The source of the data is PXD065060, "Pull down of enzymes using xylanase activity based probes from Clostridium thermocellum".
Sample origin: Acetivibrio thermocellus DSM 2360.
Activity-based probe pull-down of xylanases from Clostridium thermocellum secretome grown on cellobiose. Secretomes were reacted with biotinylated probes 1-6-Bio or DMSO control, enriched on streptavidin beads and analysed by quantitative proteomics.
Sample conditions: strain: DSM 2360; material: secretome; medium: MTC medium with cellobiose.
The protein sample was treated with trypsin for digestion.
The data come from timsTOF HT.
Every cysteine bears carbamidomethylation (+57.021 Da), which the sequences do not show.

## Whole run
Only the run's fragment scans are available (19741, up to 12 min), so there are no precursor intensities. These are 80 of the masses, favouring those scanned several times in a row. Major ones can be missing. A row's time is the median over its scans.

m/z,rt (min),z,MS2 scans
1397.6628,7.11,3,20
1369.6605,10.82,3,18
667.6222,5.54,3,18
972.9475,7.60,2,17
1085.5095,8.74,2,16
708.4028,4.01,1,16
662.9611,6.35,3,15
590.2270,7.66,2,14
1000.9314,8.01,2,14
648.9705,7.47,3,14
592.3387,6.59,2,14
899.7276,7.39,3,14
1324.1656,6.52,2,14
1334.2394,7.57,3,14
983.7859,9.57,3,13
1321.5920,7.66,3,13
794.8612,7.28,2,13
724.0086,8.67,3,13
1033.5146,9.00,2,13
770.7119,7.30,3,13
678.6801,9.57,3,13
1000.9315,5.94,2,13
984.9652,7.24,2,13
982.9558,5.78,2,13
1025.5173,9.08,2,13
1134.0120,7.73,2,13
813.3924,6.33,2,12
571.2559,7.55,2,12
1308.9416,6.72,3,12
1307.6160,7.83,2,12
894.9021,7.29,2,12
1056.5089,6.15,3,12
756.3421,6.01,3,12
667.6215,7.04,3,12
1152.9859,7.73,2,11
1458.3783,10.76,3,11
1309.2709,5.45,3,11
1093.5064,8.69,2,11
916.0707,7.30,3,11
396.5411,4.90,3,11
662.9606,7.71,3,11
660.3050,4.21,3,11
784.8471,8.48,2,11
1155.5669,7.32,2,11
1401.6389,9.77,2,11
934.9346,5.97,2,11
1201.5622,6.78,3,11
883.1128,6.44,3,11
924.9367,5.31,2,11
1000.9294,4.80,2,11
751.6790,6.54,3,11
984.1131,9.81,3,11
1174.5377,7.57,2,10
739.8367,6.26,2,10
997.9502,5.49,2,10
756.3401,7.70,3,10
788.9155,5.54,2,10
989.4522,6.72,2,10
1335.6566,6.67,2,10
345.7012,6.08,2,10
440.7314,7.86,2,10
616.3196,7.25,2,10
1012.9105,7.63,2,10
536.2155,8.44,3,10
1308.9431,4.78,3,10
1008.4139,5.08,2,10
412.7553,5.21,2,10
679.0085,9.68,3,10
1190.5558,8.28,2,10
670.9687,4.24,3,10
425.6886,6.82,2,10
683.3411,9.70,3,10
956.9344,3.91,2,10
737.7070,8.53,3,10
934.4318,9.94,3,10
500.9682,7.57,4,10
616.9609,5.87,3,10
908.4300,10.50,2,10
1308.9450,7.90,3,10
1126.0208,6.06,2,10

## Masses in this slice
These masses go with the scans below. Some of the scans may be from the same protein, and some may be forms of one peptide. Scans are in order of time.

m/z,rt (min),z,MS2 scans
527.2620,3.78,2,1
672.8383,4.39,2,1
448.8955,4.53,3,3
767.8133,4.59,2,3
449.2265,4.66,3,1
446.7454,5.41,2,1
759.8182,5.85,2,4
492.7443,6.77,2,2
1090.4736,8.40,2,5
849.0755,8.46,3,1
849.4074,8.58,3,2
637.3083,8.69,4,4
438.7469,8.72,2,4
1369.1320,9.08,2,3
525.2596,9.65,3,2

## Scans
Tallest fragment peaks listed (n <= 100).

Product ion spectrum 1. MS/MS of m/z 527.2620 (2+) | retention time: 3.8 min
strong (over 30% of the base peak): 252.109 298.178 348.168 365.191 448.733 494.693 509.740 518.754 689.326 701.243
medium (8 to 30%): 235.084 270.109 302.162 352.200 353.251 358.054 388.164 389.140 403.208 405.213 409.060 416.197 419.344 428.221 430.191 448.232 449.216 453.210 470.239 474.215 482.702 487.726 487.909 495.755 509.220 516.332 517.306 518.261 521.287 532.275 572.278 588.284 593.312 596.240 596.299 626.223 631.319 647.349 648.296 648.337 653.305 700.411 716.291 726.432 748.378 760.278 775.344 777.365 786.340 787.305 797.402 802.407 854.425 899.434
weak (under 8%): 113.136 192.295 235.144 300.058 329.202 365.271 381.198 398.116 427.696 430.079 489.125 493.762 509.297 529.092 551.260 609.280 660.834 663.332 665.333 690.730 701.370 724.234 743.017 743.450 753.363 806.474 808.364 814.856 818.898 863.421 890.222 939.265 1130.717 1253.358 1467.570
Interpreted peaks: y3 at 388.164, y5 at 588.284, y6 at 689.326, y7 at 802.407, y8 2+ at 470.239, b2 at 252.109, b3 at 365.191, b7 at 797.402, b2-NH3 at 235.084, b3-NH3 at 348.168, b4-H2O at 448.232, b4-NH3 at 449.216, b6-H2O at 648.337, prec-H2O 2+ at 518.261, prec-NH3 2+ at 518.754, internal HIT at 352.200
First choice: NHITTVMTH (secure, 99%)

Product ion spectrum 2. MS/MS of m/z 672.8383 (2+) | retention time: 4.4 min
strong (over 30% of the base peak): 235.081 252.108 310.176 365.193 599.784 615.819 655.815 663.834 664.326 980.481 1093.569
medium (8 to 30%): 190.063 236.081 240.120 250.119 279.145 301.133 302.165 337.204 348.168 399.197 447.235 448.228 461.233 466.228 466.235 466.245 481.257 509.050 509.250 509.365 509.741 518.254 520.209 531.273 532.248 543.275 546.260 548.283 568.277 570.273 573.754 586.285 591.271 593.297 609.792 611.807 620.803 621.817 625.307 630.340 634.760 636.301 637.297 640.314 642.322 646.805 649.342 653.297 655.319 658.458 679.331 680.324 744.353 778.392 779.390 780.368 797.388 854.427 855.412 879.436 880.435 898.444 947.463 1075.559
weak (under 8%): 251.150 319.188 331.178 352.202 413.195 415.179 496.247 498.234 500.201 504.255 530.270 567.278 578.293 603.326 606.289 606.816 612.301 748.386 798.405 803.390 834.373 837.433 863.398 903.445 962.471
Compared with scan 1, the neutral mass is about 291.15 Da heavier. Shared peaks include scan 1's b2, b3 and b7. Shifted by that mass, divided by the ion's charge: that scan's y5 to 879.436 (y7 here), y6 to 980.481 (y8 here), y7 to 1093.569 (y9 here), y8 2+ to 615.819 (y10 2+ here).
Interpreted peaks: y2 at 310.176, y3 at 447.235, y4 at 548.283, y6 at 778.392, y7 at 879.436, y8 at 980.481, y9 at 1093.569, y10 2+ at 615.819, b2 at 252.108, b3 at 365.193, b4 at 466.245, b7 at 797.388, b7 2+ at 399.197, b8 at 898.444, b9 2+ at 518.254, b10 2+ at 599.784, y4-H2O at 530.270, y8-H2O at 962.471, y9-H2O at 1075.559, y10-H2O 2+ at 606.816, b2-NH3 at 235.081, b3-NH3 at 348.168, b4-H2O at 448.228, b7-H2O at 779.390, b7-NH3 at 780.368, b8-H2O at 880.435, b9-H2O 2+ at 509.250, b9-NH3 2+ at 509.741, b10-NH3 2+ at 591.271, prec-H2O 2+ at 663.834, prec-NH3 2+ at 664.326, internal HI at 251.150
First choice: NHITTVMTHYK (secure, 99%)

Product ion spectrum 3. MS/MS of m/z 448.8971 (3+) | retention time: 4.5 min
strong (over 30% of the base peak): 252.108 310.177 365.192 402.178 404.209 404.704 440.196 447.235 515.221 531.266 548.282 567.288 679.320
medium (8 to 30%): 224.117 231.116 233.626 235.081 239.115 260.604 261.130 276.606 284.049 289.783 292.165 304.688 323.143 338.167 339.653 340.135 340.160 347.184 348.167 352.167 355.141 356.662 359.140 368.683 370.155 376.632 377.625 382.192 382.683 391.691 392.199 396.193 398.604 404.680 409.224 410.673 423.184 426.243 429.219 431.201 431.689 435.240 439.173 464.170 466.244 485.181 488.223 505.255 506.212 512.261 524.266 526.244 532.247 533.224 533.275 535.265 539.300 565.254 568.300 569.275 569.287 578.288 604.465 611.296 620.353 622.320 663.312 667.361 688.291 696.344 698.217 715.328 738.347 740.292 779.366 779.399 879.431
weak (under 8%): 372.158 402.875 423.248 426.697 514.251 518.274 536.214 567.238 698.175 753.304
Same neutral mass as scan 2, at another charge and at about the same time. Recurring here: that scan's b2, b3, b4, y2, y3, y4 and y7.
Interpreted peaks: y2 at 310.177, y3 at 447.235, y3 2+ at 224.117, y4 at 548.282, y5 at 679.320, y5 2+ at 340.160, y7 at 879.431, b2 at 252.108, b3 at 365.192, b4 at 466.244, b4 2+ at 233.626, b5 at 567.288, y2-H2O at 292.165, y4-NH3 at 531.266, b2-NH3 at 235.081, b3-H2O at 347.184, b3-NH3 at 348.167, b7-H2O at 779.399, internal MTH at 370.155, internal THY at 402.178
First choice: NHITTVMTHYK (secure, 99%)

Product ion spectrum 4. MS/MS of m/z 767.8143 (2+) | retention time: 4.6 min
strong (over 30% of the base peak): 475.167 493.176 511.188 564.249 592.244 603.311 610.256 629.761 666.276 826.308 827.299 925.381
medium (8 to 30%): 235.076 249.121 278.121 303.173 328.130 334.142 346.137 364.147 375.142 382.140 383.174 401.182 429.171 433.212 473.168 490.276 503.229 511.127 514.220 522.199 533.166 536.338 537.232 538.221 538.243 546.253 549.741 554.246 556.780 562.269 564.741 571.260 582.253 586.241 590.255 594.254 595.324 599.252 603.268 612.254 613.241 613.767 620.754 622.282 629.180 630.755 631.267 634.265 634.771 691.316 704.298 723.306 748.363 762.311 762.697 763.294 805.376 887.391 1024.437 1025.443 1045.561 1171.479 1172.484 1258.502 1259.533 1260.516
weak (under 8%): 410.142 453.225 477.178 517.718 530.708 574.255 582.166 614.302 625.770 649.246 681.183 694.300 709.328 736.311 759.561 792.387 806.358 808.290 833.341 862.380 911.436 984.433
Interpreted peaks: y4 at 537.232, y5 at 666.276, y6 at 826.308, y7 at 925.381, y8 at 1024.437, y9 at 1171.479, y9 2+ at 586.241, y10 at 1258.502, y10 2+ at 629.761, b3 at 364.147, b4 at 511.188, b5 at 610.256, b6 at 709.328, y5-NH3 at 649.246, y6-CH4SO at 762.311, y6-H2O at 808.290, y9-CH4SO 2+ at 554.246, y10-H2O 2+ at 620.754, y11-H2O 2+ at 694.300, b3-H2O at 346.137, b4-H2O at 493.176, b5-CH4SO at 546.253, b5-H2O at 592.244, b6-H2O at 691.316, a2 at 249.121, internal SM(ox)V at 334.142, internal FSM(ox) at 382.140, internal SM(ox)VV at 433.212, internal CENE at 533.166
First choice: EFSM(ox)VVCENEM(ox)K (secure, 99%)

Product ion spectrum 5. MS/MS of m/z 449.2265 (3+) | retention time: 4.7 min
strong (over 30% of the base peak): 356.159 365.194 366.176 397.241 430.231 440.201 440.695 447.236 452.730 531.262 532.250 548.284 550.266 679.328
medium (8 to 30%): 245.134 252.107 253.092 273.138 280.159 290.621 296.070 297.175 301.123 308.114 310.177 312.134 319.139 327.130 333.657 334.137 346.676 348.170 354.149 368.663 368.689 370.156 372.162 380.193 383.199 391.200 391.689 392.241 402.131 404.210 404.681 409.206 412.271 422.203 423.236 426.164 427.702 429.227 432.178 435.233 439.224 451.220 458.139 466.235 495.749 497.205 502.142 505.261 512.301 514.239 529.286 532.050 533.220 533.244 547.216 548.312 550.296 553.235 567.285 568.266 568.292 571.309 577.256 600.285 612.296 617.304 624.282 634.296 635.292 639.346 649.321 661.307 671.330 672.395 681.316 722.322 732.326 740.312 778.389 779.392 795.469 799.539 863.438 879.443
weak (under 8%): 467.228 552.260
Compared with scan 3, this peptide measures about 0.99 Da heavier. The peaks in common include scan 3's y2, y3, y4, y5 and y7. Moved by the same mass: that scan's b2 to 253.092, b3 to 366.176, b4 to 467.228, b5 to 568.266.
Interpreted peaks: y2 at 310.177, y3 at 447.236, y4 at 548.284, y5 at 679.328, y6 at 778.389, y7 at 879.443, y9 3+ at 365.194, b2 at 253.092, b3 at 366.176, b4 at 467.228, b5 at 568.266, b10 2+ at 600.285, y3-H2O at 429.227, y4-NH3 at 531.262, y5-H2O at 661.307, b3-H2O at 348.170, b5-H2O at 550.266, b6-H2O at 649.321, internal MTH at 370.156, internal MTHY at 533.220
First choice: N(deam)HITTVMTHYK (probable, 90%)

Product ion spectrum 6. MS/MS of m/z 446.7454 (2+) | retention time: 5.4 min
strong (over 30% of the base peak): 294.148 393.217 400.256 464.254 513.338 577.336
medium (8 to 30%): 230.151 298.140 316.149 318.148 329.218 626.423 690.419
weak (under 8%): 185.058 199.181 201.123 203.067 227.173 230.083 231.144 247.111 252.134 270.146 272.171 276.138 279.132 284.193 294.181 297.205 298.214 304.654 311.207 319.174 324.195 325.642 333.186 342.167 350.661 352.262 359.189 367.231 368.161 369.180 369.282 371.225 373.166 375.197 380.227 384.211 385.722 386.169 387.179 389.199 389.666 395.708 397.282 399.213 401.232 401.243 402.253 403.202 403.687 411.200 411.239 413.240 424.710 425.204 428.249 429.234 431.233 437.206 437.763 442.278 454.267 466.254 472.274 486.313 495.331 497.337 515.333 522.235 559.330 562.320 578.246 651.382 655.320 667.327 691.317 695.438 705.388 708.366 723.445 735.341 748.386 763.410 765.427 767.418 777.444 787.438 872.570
Interpreted peaks: y2 at 294.148, y3 at 393.217, y4 at 464.254, y5 at 577.336, y6 at 690.419, y7 at 777.444, b2 at 203.067, b3 at 316.149, b4 at 429.234, y2-CH4SO at 230.151, y2-H2O at 276.138, y3-CH4SO at 329.218, y4-CH4SO at 400.256, y5-CH4SO at 513.338, y6-CH4SO at 626.423, y7-H2O 2+ at 380.227, b2-H2O at 185.058, b3-H2O at 298.140, internal LL-CO at 199.181, internal SL at 201.123, internal LL at 227.173, internal VM(ox) at 247.111, internal LLA at 298.214, internal AVM(ox) at 318.148, internal LLAV at 397.282, internal LAVM(ox) at 431.233
First choice: DSLLAVM(ox)K (secure, 99%)

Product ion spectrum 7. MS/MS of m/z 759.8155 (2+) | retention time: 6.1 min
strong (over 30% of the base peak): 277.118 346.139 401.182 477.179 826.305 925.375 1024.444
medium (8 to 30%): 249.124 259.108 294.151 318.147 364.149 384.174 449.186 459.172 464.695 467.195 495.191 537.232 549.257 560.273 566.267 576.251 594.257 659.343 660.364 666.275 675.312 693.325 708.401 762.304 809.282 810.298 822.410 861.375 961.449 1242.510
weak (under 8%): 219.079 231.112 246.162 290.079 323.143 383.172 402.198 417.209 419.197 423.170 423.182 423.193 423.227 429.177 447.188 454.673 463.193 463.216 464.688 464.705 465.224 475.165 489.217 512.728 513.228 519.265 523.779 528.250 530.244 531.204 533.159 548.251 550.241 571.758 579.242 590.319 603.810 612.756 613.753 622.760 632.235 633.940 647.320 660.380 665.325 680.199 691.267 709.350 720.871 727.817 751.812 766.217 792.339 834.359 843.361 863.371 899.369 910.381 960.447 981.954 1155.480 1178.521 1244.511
Relative to scan 4, this peptide measures about 16.00 Da lighter. Shared peaks include that scan's b3, y4, y5, y6, y7 and y8. Moved by the same mass: scan 4's b4 to 495.191, b5 to 594.257, b6 to 693.325, y9 to 1155.480, y10 to 1242.510.
Interpreted peaks: y2 at 294.151, y3 at 423.193, y4 at 537.232, y5 at 666.275, y6 at 826.305, y7 at 925.375, y7 2+ at 463.193, y8 at 1024.444, y8 2+ at 512.728, y9 at 1155.480, y10 at 1242.510, b2 at 277.118, b3 at 364.149, b4 at 495.191, b5 at 594.257, b6 at 693.325, y6-CH4SO at 762.304, y6-NH3 at 809.282, y7-CH4SO at 861.375, y7-NH3 2+ at 454.673, y8-CH4SO at 960.447, y10-CH4SO at 1178.521, y10-H2O 2+ at 612.756, b2-H2O at 259.108, b3-H2O at 346.139, b4-H2O at 477.179, b5-H2O at 576.251, b6-H2O at 675.312, a2 at 249.124, a4 at 467.195, a5 at 566.267, prec-CH4SO 2+ at 727.817, internal SM at 219.079, internal CE at 290.079, internal SMV at 318.147, y8 2+ 13C at 513.228
First choice: EFSMVVCENEM(ox)K (secure, 99%)

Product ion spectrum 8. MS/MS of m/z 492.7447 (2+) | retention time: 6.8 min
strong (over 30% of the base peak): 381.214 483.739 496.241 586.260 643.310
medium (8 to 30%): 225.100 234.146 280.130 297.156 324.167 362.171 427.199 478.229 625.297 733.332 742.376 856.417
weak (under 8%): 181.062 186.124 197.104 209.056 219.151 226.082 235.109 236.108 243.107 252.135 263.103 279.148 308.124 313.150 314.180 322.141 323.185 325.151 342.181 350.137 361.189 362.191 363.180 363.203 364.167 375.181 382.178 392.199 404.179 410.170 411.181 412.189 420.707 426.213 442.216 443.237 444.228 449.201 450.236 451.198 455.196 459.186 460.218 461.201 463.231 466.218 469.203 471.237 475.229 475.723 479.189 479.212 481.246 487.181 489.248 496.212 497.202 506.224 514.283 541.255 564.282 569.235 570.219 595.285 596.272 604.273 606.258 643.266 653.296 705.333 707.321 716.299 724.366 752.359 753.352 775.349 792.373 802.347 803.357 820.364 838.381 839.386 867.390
Interpreted peaks: y2 at 234.146, y3 at 381.214, y4 at 496.241, y5 at 643.310, y6 at 742.376, y7 at 856.417, b2 at 243.107, b3 at 342.181, b4 at 489.248, b5 at 604.273, b7 at 838.381, y3-H2O at 363.203, y4-H2O at 478.229, y4-NH3 at 479.212, y5-H2O at 625.297, y5-H2O 2+ at 313.150, y6-H2O at 724.366, y6-NH3 2+ at 363.180, y7-NH3 at 839.386, b2-H2O at 225.100, b2-NH3 at 226.082, b3-H2O at 324.167, b3-NH3 at 325.151, b4-H2O at 471.237, b5-H2O at 586.260, b6-H2O at 733.332, b7-H2O at 820.364, a3 at 314.180, prec-H2O 2+ at 483.739, internal FS at 235.109, internal FD at 263.103, internal DFS at 350.137, internal NVF at 361.189, internal VFD at 362.171, internal FDF at 410.170, internal FDFS at 497.202
First choice: QNVFDFSK (secure, 99%)

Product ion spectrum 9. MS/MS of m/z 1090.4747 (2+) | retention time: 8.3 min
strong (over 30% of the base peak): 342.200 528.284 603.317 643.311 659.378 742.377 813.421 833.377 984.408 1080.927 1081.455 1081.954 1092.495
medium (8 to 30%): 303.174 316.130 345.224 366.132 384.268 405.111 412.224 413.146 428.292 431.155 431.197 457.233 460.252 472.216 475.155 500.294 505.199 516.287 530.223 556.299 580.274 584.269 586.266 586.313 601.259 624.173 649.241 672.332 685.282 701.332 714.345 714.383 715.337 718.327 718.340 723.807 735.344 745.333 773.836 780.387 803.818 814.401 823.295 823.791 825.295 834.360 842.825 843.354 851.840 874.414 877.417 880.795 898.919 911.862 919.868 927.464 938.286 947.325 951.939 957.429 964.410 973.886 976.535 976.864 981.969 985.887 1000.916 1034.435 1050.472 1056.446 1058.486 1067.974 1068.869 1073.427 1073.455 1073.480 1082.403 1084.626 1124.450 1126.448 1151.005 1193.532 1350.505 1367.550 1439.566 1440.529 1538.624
Interpreted peaks: y3 at 345.224, y5 at 516.287, y6 at 603.317, y7 at 718.340, y8 at 833.377, y9 at 964.410, y10 at 1124.450, y12 at 1367.550, y16 2+ at 919.868, y17 2+ at 984.408, b3 at 342.200, b4 at 528.284, b5 at 643.311, b6 at 742.377, b7 at 813.421, b8 at 927.464, y7-NH3 at 701.332, y12-NH3 at 1350.505, a6 at 714.383, prec-H2O 2+ at 1081.455, prec-NH3 2+ at 1081.954, internal EWD-H2O at 413.146, internal EWD at 431.155, internal VEWD at 530.223
First choice: IVEWDVANECMDDSGNGLR (secure, 99%)

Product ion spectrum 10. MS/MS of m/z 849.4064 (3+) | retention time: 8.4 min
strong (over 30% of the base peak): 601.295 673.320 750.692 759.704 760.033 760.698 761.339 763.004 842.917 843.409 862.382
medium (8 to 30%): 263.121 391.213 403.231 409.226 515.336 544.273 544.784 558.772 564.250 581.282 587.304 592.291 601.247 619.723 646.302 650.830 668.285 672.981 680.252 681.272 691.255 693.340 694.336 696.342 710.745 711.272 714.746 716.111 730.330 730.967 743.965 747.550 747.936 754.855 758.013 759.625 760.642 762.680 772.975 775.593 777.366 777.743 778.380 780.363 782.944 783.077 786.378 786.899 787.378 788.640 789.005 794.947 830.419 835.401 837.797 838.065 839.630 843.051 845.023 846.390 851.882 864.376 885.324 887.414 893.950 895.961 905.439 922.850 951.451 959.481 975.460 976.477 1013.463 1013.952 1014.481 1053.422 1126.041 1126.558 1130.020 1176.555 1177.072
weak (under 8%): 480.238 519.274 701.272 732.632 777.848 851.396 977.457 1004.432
Interpreted peaks: y5 at 646.302, y6 at 761.339, y7 at 862.382, y8 at 975.460, y9 2+ at 581.282, y11 2+ at 673.320, y12 2+ at 730.330, y14 2+ at 851.396, y18 2+ at 1126.041, y19 2+ at 1176.555, b4 at 409.226, b8 at 959.481, b8 2+ at 480.238, b9 2+ at 544.273, b10 2+ at 601.295, b12 2+ at 693.340, b13 2+ at 786.378, b14 2+ at 842.917, y16-NH3 2+ at 1004.432, b4-H2O at 391.213, b10-H2O 2+ at 592.291, b13-H2O 2+ at 777.366, prec-H2O 3+ at 843.409
First choice: GHTLIWHNQNPSWLTN(deam)GNWNR (secure, 98%)

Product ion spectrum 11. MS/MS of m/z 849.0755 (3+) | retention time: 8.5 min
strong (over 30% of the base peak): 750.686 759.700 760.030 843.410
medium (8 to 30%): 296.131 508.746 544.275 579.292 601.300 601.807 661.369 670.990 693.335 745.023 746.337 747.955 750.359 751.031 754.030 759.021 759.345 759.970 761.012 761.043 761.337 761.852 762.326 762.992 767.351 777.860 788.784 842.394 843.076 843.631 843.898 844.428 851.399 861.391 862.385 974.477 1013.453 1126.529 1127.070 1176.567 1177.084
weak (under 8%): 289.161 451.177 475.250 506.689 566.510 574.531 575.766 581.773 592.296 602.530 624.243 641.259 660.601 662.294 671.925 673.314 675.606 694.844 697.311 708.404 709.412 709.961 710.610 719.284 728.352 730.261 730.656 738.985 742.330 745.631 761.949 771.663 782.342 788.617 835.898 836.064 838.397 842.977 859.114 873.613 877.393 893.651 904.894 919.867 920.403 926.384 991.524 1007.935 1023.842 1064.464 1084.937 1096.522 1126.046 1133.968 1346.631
Against scan 10, the neutral mass is about 0.99 Da lighter. The peaks in common include that scan's b9 2+, b10 2+ and b12 2+. Moved by the same mass: scan 10's y7 to 861.391, y8 to 974.477.
Interpreted peaks: y2 at 289.161, y3 at 475.250, y7 at 861.391, y8 at 974.477, b3 at 296.131, b9 2+ at 544.275, b10 2+ at 601.300, b12 2+ at 693.335, y14-NH3 2+ at 842.394, b10-H2O 2+ at 592.296, b13-NH3 2+ at 777.860, prec-H2O 3+ at 843.076, prec-NH3 3+ at 843.410, b10 2+ 13C at 601.807
First choice: GHTLIWHNQNPSWLTNGNWNR (probable, 90%)

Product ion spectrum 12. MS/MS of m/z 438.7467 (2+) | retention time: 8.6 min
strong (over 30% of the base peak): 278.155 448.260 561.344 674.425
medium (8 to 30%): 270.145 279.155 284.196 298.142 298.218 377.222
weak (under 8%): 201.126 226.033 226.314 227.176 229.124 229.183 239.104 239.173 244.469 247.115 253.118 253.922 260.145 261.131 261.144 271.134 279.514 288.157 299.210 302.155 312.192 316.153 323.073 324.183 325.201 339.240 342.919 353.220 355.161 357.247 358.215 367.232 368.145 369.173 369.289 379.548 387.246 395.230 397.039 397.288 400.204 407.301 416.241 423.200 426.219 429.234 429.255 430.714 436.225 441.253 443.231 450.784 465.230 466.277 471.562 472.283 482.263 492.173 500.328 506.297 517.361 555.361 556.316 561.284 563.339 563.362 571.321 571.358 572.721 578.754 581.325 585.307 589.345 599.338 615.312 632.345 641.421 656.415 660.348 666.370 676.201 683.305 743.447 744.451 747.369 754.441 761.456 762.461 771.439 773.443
Relative to scan 6, the neutral mass is about 16.00 Da lighter. The peaks in common include scan 6's b3 and b4. Moved by the same mass: that scan's y2 to 278.155, y3 to 377.222, y4 to 448.260, y5 to 561.344, y6 to 674.425.
Interpreted peaks: y2 at 278.155, y3 at 377.222, y4 at 448.260, y5 at 561.344, y6 at 674.425, y7 at 761.456, b3 at 316.153, b4 at 429.234, b6 at 599.338, y2-H2O at 260.145, y2-NH3 at 261.131, y7-H2O at 743.447, b3-H2O at 298.142, b5-H2O at 482.263, b6-H2O at 581.325, a3 at 288.157, internal LL at 227.176, internal LAV at 284.196, internal AVM at 302.155
First choice: DSLLAVMK (secure, 99%)

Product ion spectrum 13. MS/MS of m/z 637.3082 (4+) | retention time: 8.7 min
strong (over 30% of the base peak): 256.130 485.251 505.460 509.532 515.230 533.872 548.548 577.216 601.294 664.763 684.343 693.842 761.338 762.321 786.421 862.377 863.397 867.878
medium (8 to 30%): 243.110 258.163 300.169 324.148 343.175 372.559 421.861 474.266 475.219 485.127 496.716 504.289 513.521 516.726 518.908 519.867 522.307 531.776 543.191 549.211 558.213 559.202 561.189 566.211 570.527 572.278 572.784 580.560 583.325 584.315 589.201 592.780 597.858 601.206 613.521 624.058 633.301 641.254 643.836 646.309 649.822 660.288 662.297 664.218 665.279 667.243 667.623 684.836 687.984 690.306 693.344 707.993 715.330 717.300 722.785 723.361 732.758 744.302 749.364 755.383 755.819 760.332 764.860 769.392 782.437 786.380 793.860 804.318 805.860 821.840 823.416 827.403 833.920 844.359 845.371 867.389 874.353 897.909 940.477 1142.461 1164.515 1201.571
The same neutral mass as scan 10, at another charge and at about the same time. The peaks in common include that scan's b10 2+, b12 2+, b13 2+, y5, y6 and y7.
Interpreted peaks: y5 at 646.309, y6 at 761.338, y7 at 862.377, b5 at 522.307, b10 at 1201.571, b10 2+ at 601.294, b11 2+ at 649.822, b12 2+ at 693.344, b13 2+ at 786.380, y6-NH3 at 744.302, y7-H2O at 844.359, y9-H2O 2+ at 572.278, b5-H2O at 504.289, b10-NH3 2+ at 592.780, b12-H2O 2+ at 684.343, b12-NH3 2+ at 684.836, b14-H2O 2+ at 833.920, y9-H2O 2+ 13C at 572.784
First choice: GHTLIWHNQNPSWLTN(deam)GNWNR (favoured, 75%) / something else (outside chance, 25%)

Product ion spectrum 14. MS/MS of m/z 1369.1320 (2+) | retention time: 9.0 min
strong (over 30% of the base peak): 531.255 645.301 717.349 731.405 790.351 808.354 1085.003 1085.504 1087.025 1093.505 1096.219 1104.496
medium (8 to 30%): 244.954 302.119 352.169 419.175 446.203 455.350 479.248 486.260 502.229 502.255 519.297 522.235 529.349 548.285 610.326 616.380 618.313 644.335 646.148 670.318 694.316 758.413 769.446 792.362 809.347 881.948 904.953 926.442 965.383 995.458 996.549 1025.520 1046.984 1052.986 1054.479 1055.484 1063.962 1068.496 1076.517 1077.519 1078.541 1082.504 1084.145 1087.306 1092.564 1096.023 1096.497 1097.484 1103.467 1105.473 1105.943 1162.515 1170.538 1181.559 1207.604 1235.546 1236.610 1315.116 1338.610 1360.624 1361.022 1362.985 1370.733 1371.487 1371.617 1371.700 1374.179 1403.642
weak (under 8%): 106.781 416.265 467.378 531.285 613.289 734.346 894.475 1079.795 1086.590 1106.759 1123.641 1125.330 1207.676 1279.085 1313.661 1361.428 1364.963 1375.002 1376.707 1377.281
Interpreted peaks: y3 at 416.265, y4 at 529.349, y5 at 616.380, y6 at 731.405, y7 at 894.475, y9 at 1092.564, y10 at 1207.604, y17 2+ at 1046.984, b5 at 531.255, b6 at 645.301, b7 at 808.354, b7-H2O at 790.351, prec-NH3 2+ at 1360.624
First choice: IGTCVNYPFYNNSDPTYN(deam)SILQR (probable, 90%)

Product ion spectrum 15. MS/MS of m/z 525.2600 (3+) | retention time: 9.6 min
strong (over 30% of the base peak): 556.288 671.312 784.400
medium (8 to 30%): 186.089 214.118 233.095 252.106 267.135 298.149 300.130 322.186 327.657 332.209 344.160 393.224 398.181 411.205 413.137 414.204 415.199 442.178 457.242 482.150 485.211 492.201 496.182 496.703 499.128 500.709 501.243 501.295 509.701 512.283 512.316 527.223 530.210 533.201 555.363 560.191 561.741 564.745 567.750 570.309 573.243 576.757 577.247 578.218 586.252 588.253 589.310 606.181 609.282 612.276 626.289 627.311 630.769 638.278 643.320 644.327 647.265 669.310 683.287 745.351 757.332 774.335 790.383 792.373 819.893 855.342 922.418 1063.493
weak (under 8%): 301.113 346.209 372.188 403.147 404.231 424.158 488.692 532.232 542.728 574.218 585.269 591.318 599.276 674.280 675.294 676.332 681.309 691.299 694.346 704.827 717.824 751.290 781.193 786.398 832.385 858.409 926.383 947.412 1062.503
Interpreted peaks: y2 at 322.186, y3 at 393.224, y4 at 556.288, y5 at 671.312, y6 at 784.400, y8 at 1062.503, b2 at 214.118, b5 at 512.283, b6 at 627.311, b7 at 790.383, internal GQD at 301.113
First choice: NVIGQDYLDYAFR (secure, 99%)

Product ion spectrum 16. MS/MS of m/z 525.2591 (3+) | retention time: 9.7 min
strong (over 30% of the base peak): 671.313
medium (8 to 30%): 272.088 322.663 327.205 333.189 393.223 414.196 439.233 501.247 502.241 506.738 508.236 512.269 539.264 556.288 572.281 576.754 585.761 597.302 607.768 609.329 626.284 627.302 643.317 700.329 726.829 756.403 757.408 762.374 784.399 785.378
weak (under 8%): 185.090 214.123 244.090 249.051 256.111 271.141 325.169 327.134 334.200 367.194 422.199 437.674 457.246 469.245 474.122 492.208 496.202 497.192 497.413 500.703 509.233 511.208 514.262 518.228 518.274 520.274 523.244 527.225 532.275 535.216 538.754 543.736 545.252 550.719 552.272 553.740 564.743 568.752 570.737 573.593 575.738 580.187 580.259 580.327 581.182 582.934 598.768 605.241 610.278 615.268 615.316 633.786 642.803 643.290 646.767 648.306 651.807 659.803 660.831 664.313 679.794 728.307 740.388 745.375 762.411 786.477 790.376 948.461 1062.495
Same precursor as scan 15 and at about the same time. Shared peaks include that scan's b2, b6, b7, y3, y4, y5, y6 and y8.
Interpreted peaks: y3 at 393.223, y4 at 556.288, y5 at 671.313, y6 at 784.399, y8 at 1062.495, b2 at 214.123, b3 at 327.205, b6 at 627.302, b7 at 790.376, y4-NH3 at 539.264, y8-NH3 2+ at 523.244, b4-NH3 at 367.194, b6-NH3 at 610.278, a7 at 762.374, internal IGQD at 414.196
First choice: NVIGQDYLDYAFR (secure, 99%)

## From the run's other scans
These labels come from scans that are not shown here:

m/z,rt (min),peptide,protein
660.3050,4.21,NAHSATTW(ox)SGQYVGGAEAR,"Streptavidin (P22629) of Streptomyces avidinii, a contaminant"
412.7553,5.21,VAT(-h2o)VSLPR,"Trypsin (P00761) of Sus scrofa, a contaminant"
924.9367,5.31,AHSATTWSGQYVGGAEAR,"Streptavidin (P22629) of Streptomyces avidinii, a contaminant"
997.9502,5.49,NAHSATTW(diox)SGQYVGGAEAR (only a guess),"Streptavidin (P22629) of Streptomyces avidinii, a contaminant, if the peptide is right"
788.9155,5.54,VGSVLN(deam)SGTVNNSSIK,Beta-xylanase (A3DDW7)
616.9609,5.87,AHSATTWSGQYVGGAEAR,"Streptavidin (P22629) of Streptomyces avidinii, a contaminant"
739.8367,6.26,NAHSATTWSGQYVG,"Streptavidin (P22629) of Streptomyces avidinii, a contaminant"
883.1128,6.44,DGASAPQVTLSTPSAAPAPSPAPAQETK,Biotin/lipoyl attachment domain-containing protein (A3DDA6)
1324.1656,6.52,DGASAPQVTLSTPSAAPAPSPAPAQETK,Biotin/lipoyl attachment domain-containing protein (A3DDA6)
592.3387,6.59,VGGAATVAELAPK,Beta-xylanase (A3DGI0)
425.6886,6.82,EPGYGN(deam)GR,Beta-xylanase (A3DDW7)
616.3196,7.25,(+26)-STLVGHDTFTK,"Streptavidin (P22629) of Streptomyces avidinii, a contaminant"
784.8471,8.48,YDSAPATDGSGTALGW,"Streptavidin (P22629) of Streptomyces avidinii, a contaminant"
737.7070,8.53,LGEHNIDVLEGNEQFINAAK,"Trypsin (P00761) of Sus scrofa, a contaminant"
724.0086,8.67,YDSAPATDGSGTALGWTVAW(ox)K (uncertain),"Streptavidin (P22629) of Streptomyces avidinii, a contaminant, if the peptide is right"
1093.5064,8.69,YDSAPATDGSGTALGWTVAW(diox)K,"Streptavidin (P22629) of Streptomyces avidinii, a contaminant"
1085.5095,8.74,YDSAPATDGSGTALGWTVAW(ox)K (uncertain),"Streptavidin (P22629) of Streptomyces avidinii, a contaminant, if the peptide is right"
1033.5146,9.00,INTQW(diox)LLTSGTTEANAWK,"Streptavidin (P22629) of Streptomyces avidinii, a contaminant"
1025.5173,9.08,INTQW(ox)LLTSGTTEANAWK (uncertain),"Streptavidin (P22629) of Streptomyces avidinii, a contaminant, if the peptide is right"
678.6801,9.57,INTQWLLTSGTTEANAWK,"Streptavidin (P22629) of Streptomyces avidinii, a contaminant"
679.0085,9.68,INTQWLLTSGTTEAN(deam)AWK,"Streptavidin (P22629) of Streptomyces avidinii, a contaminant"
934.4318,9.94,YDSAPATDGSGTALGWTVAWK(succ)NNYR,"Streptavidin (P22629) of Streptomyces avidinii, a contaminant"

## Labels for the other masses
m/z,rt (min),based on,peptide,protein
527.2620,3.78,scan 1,NHITTVMTH,xynZ
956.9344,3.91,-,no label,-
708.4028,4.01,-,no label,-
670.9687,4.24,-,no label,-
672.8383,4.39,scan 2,NHITTVMTHYK,xynZ
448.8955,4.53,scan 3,NHITTVMTHYK,xynZ
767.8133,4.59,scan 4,EFSM(ox)VVCENEM(ox)K,xynZ
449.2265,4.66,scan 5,N(deam)HITTVMTHYK,xynZ
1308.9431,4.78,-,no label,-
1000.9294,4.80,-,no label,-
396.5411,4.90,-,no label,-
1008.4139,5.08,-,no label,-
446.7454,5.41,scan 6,DSLLAVM(ox)K,xynZ
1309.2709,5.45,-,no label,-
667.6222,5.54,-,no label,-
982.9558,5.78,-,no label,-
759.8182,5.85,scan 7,EFSMVVCENEM(ox)K,xynZ
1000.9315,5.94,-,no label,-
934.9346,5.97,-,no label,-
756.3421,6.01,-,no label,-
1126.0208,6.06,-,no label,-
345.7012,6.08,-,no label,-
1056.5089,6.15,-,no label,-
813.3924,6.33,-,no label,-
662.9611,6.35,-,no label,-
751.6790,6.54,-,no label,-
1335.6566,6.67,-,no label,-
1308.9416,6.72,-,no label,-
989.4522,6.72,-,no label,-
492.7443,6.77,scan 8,QNVFDFSK,xynZ
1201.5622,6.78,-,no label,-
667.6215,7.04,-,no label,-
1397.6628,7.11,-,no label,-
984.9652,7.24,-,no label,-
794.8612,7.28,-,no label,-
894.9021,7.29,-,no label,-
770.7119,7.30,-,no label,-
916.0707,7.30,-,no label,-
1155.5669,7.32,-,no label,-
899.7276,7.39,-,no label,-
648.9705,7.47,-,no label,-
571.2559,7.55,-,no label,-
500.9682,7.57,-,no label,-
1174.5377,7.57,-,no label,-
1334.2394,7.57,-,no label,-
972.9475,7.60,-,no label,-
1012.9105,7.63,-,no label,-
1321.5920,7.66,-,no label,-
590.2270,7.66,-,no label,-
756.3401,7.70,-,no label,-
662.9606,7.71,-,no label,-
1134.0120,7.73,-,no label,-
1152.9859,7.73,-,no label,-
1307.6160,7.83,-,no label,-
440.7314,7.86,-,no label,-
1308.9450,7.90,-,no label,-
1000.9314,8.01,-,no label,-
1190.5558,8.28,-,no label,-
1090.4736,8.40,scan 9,IVEWDVANECMDDSGNGLR,xynZ
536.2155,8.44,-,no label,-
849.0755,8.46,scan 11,GHTLIWHNQNPSWLTNGNWNR,xynZ
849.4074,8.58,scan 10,GHTLIWHNQNPSWLTN(deam)GNWNR,xynZ
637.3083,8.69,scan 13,GHTLIWHNQNPSWLTN(deam)GNWNR (uncertain),"xynZ, if the peptide is right"
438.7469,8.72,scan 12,DSLLAVMK,xynZ
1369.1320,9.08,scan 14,IGTCVNYPFYNNSDPTYN(deam)SILQR,xynZ
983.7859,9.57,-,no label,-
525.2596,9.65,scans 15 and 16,NVIGQDYLDYAFR,xynZ
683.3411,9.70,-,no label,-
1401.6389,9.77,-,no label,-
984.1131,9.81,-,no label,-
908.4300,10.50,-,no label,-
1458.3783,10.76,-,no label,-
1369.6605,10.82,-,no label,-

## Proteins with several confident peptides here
- Scans 1, 2, 3, 4, 5, 6, 7, 8, 9, 10, 11, 12, 14, 15 and 16: 9 peptides of Endo-1,4-beta-xylanase Z (xynZ, P10478). These scans cover residues 529-563, 571-578, 595-634, 637-655 and 661-673 of its 837 residues. Scan 13 may belong here too.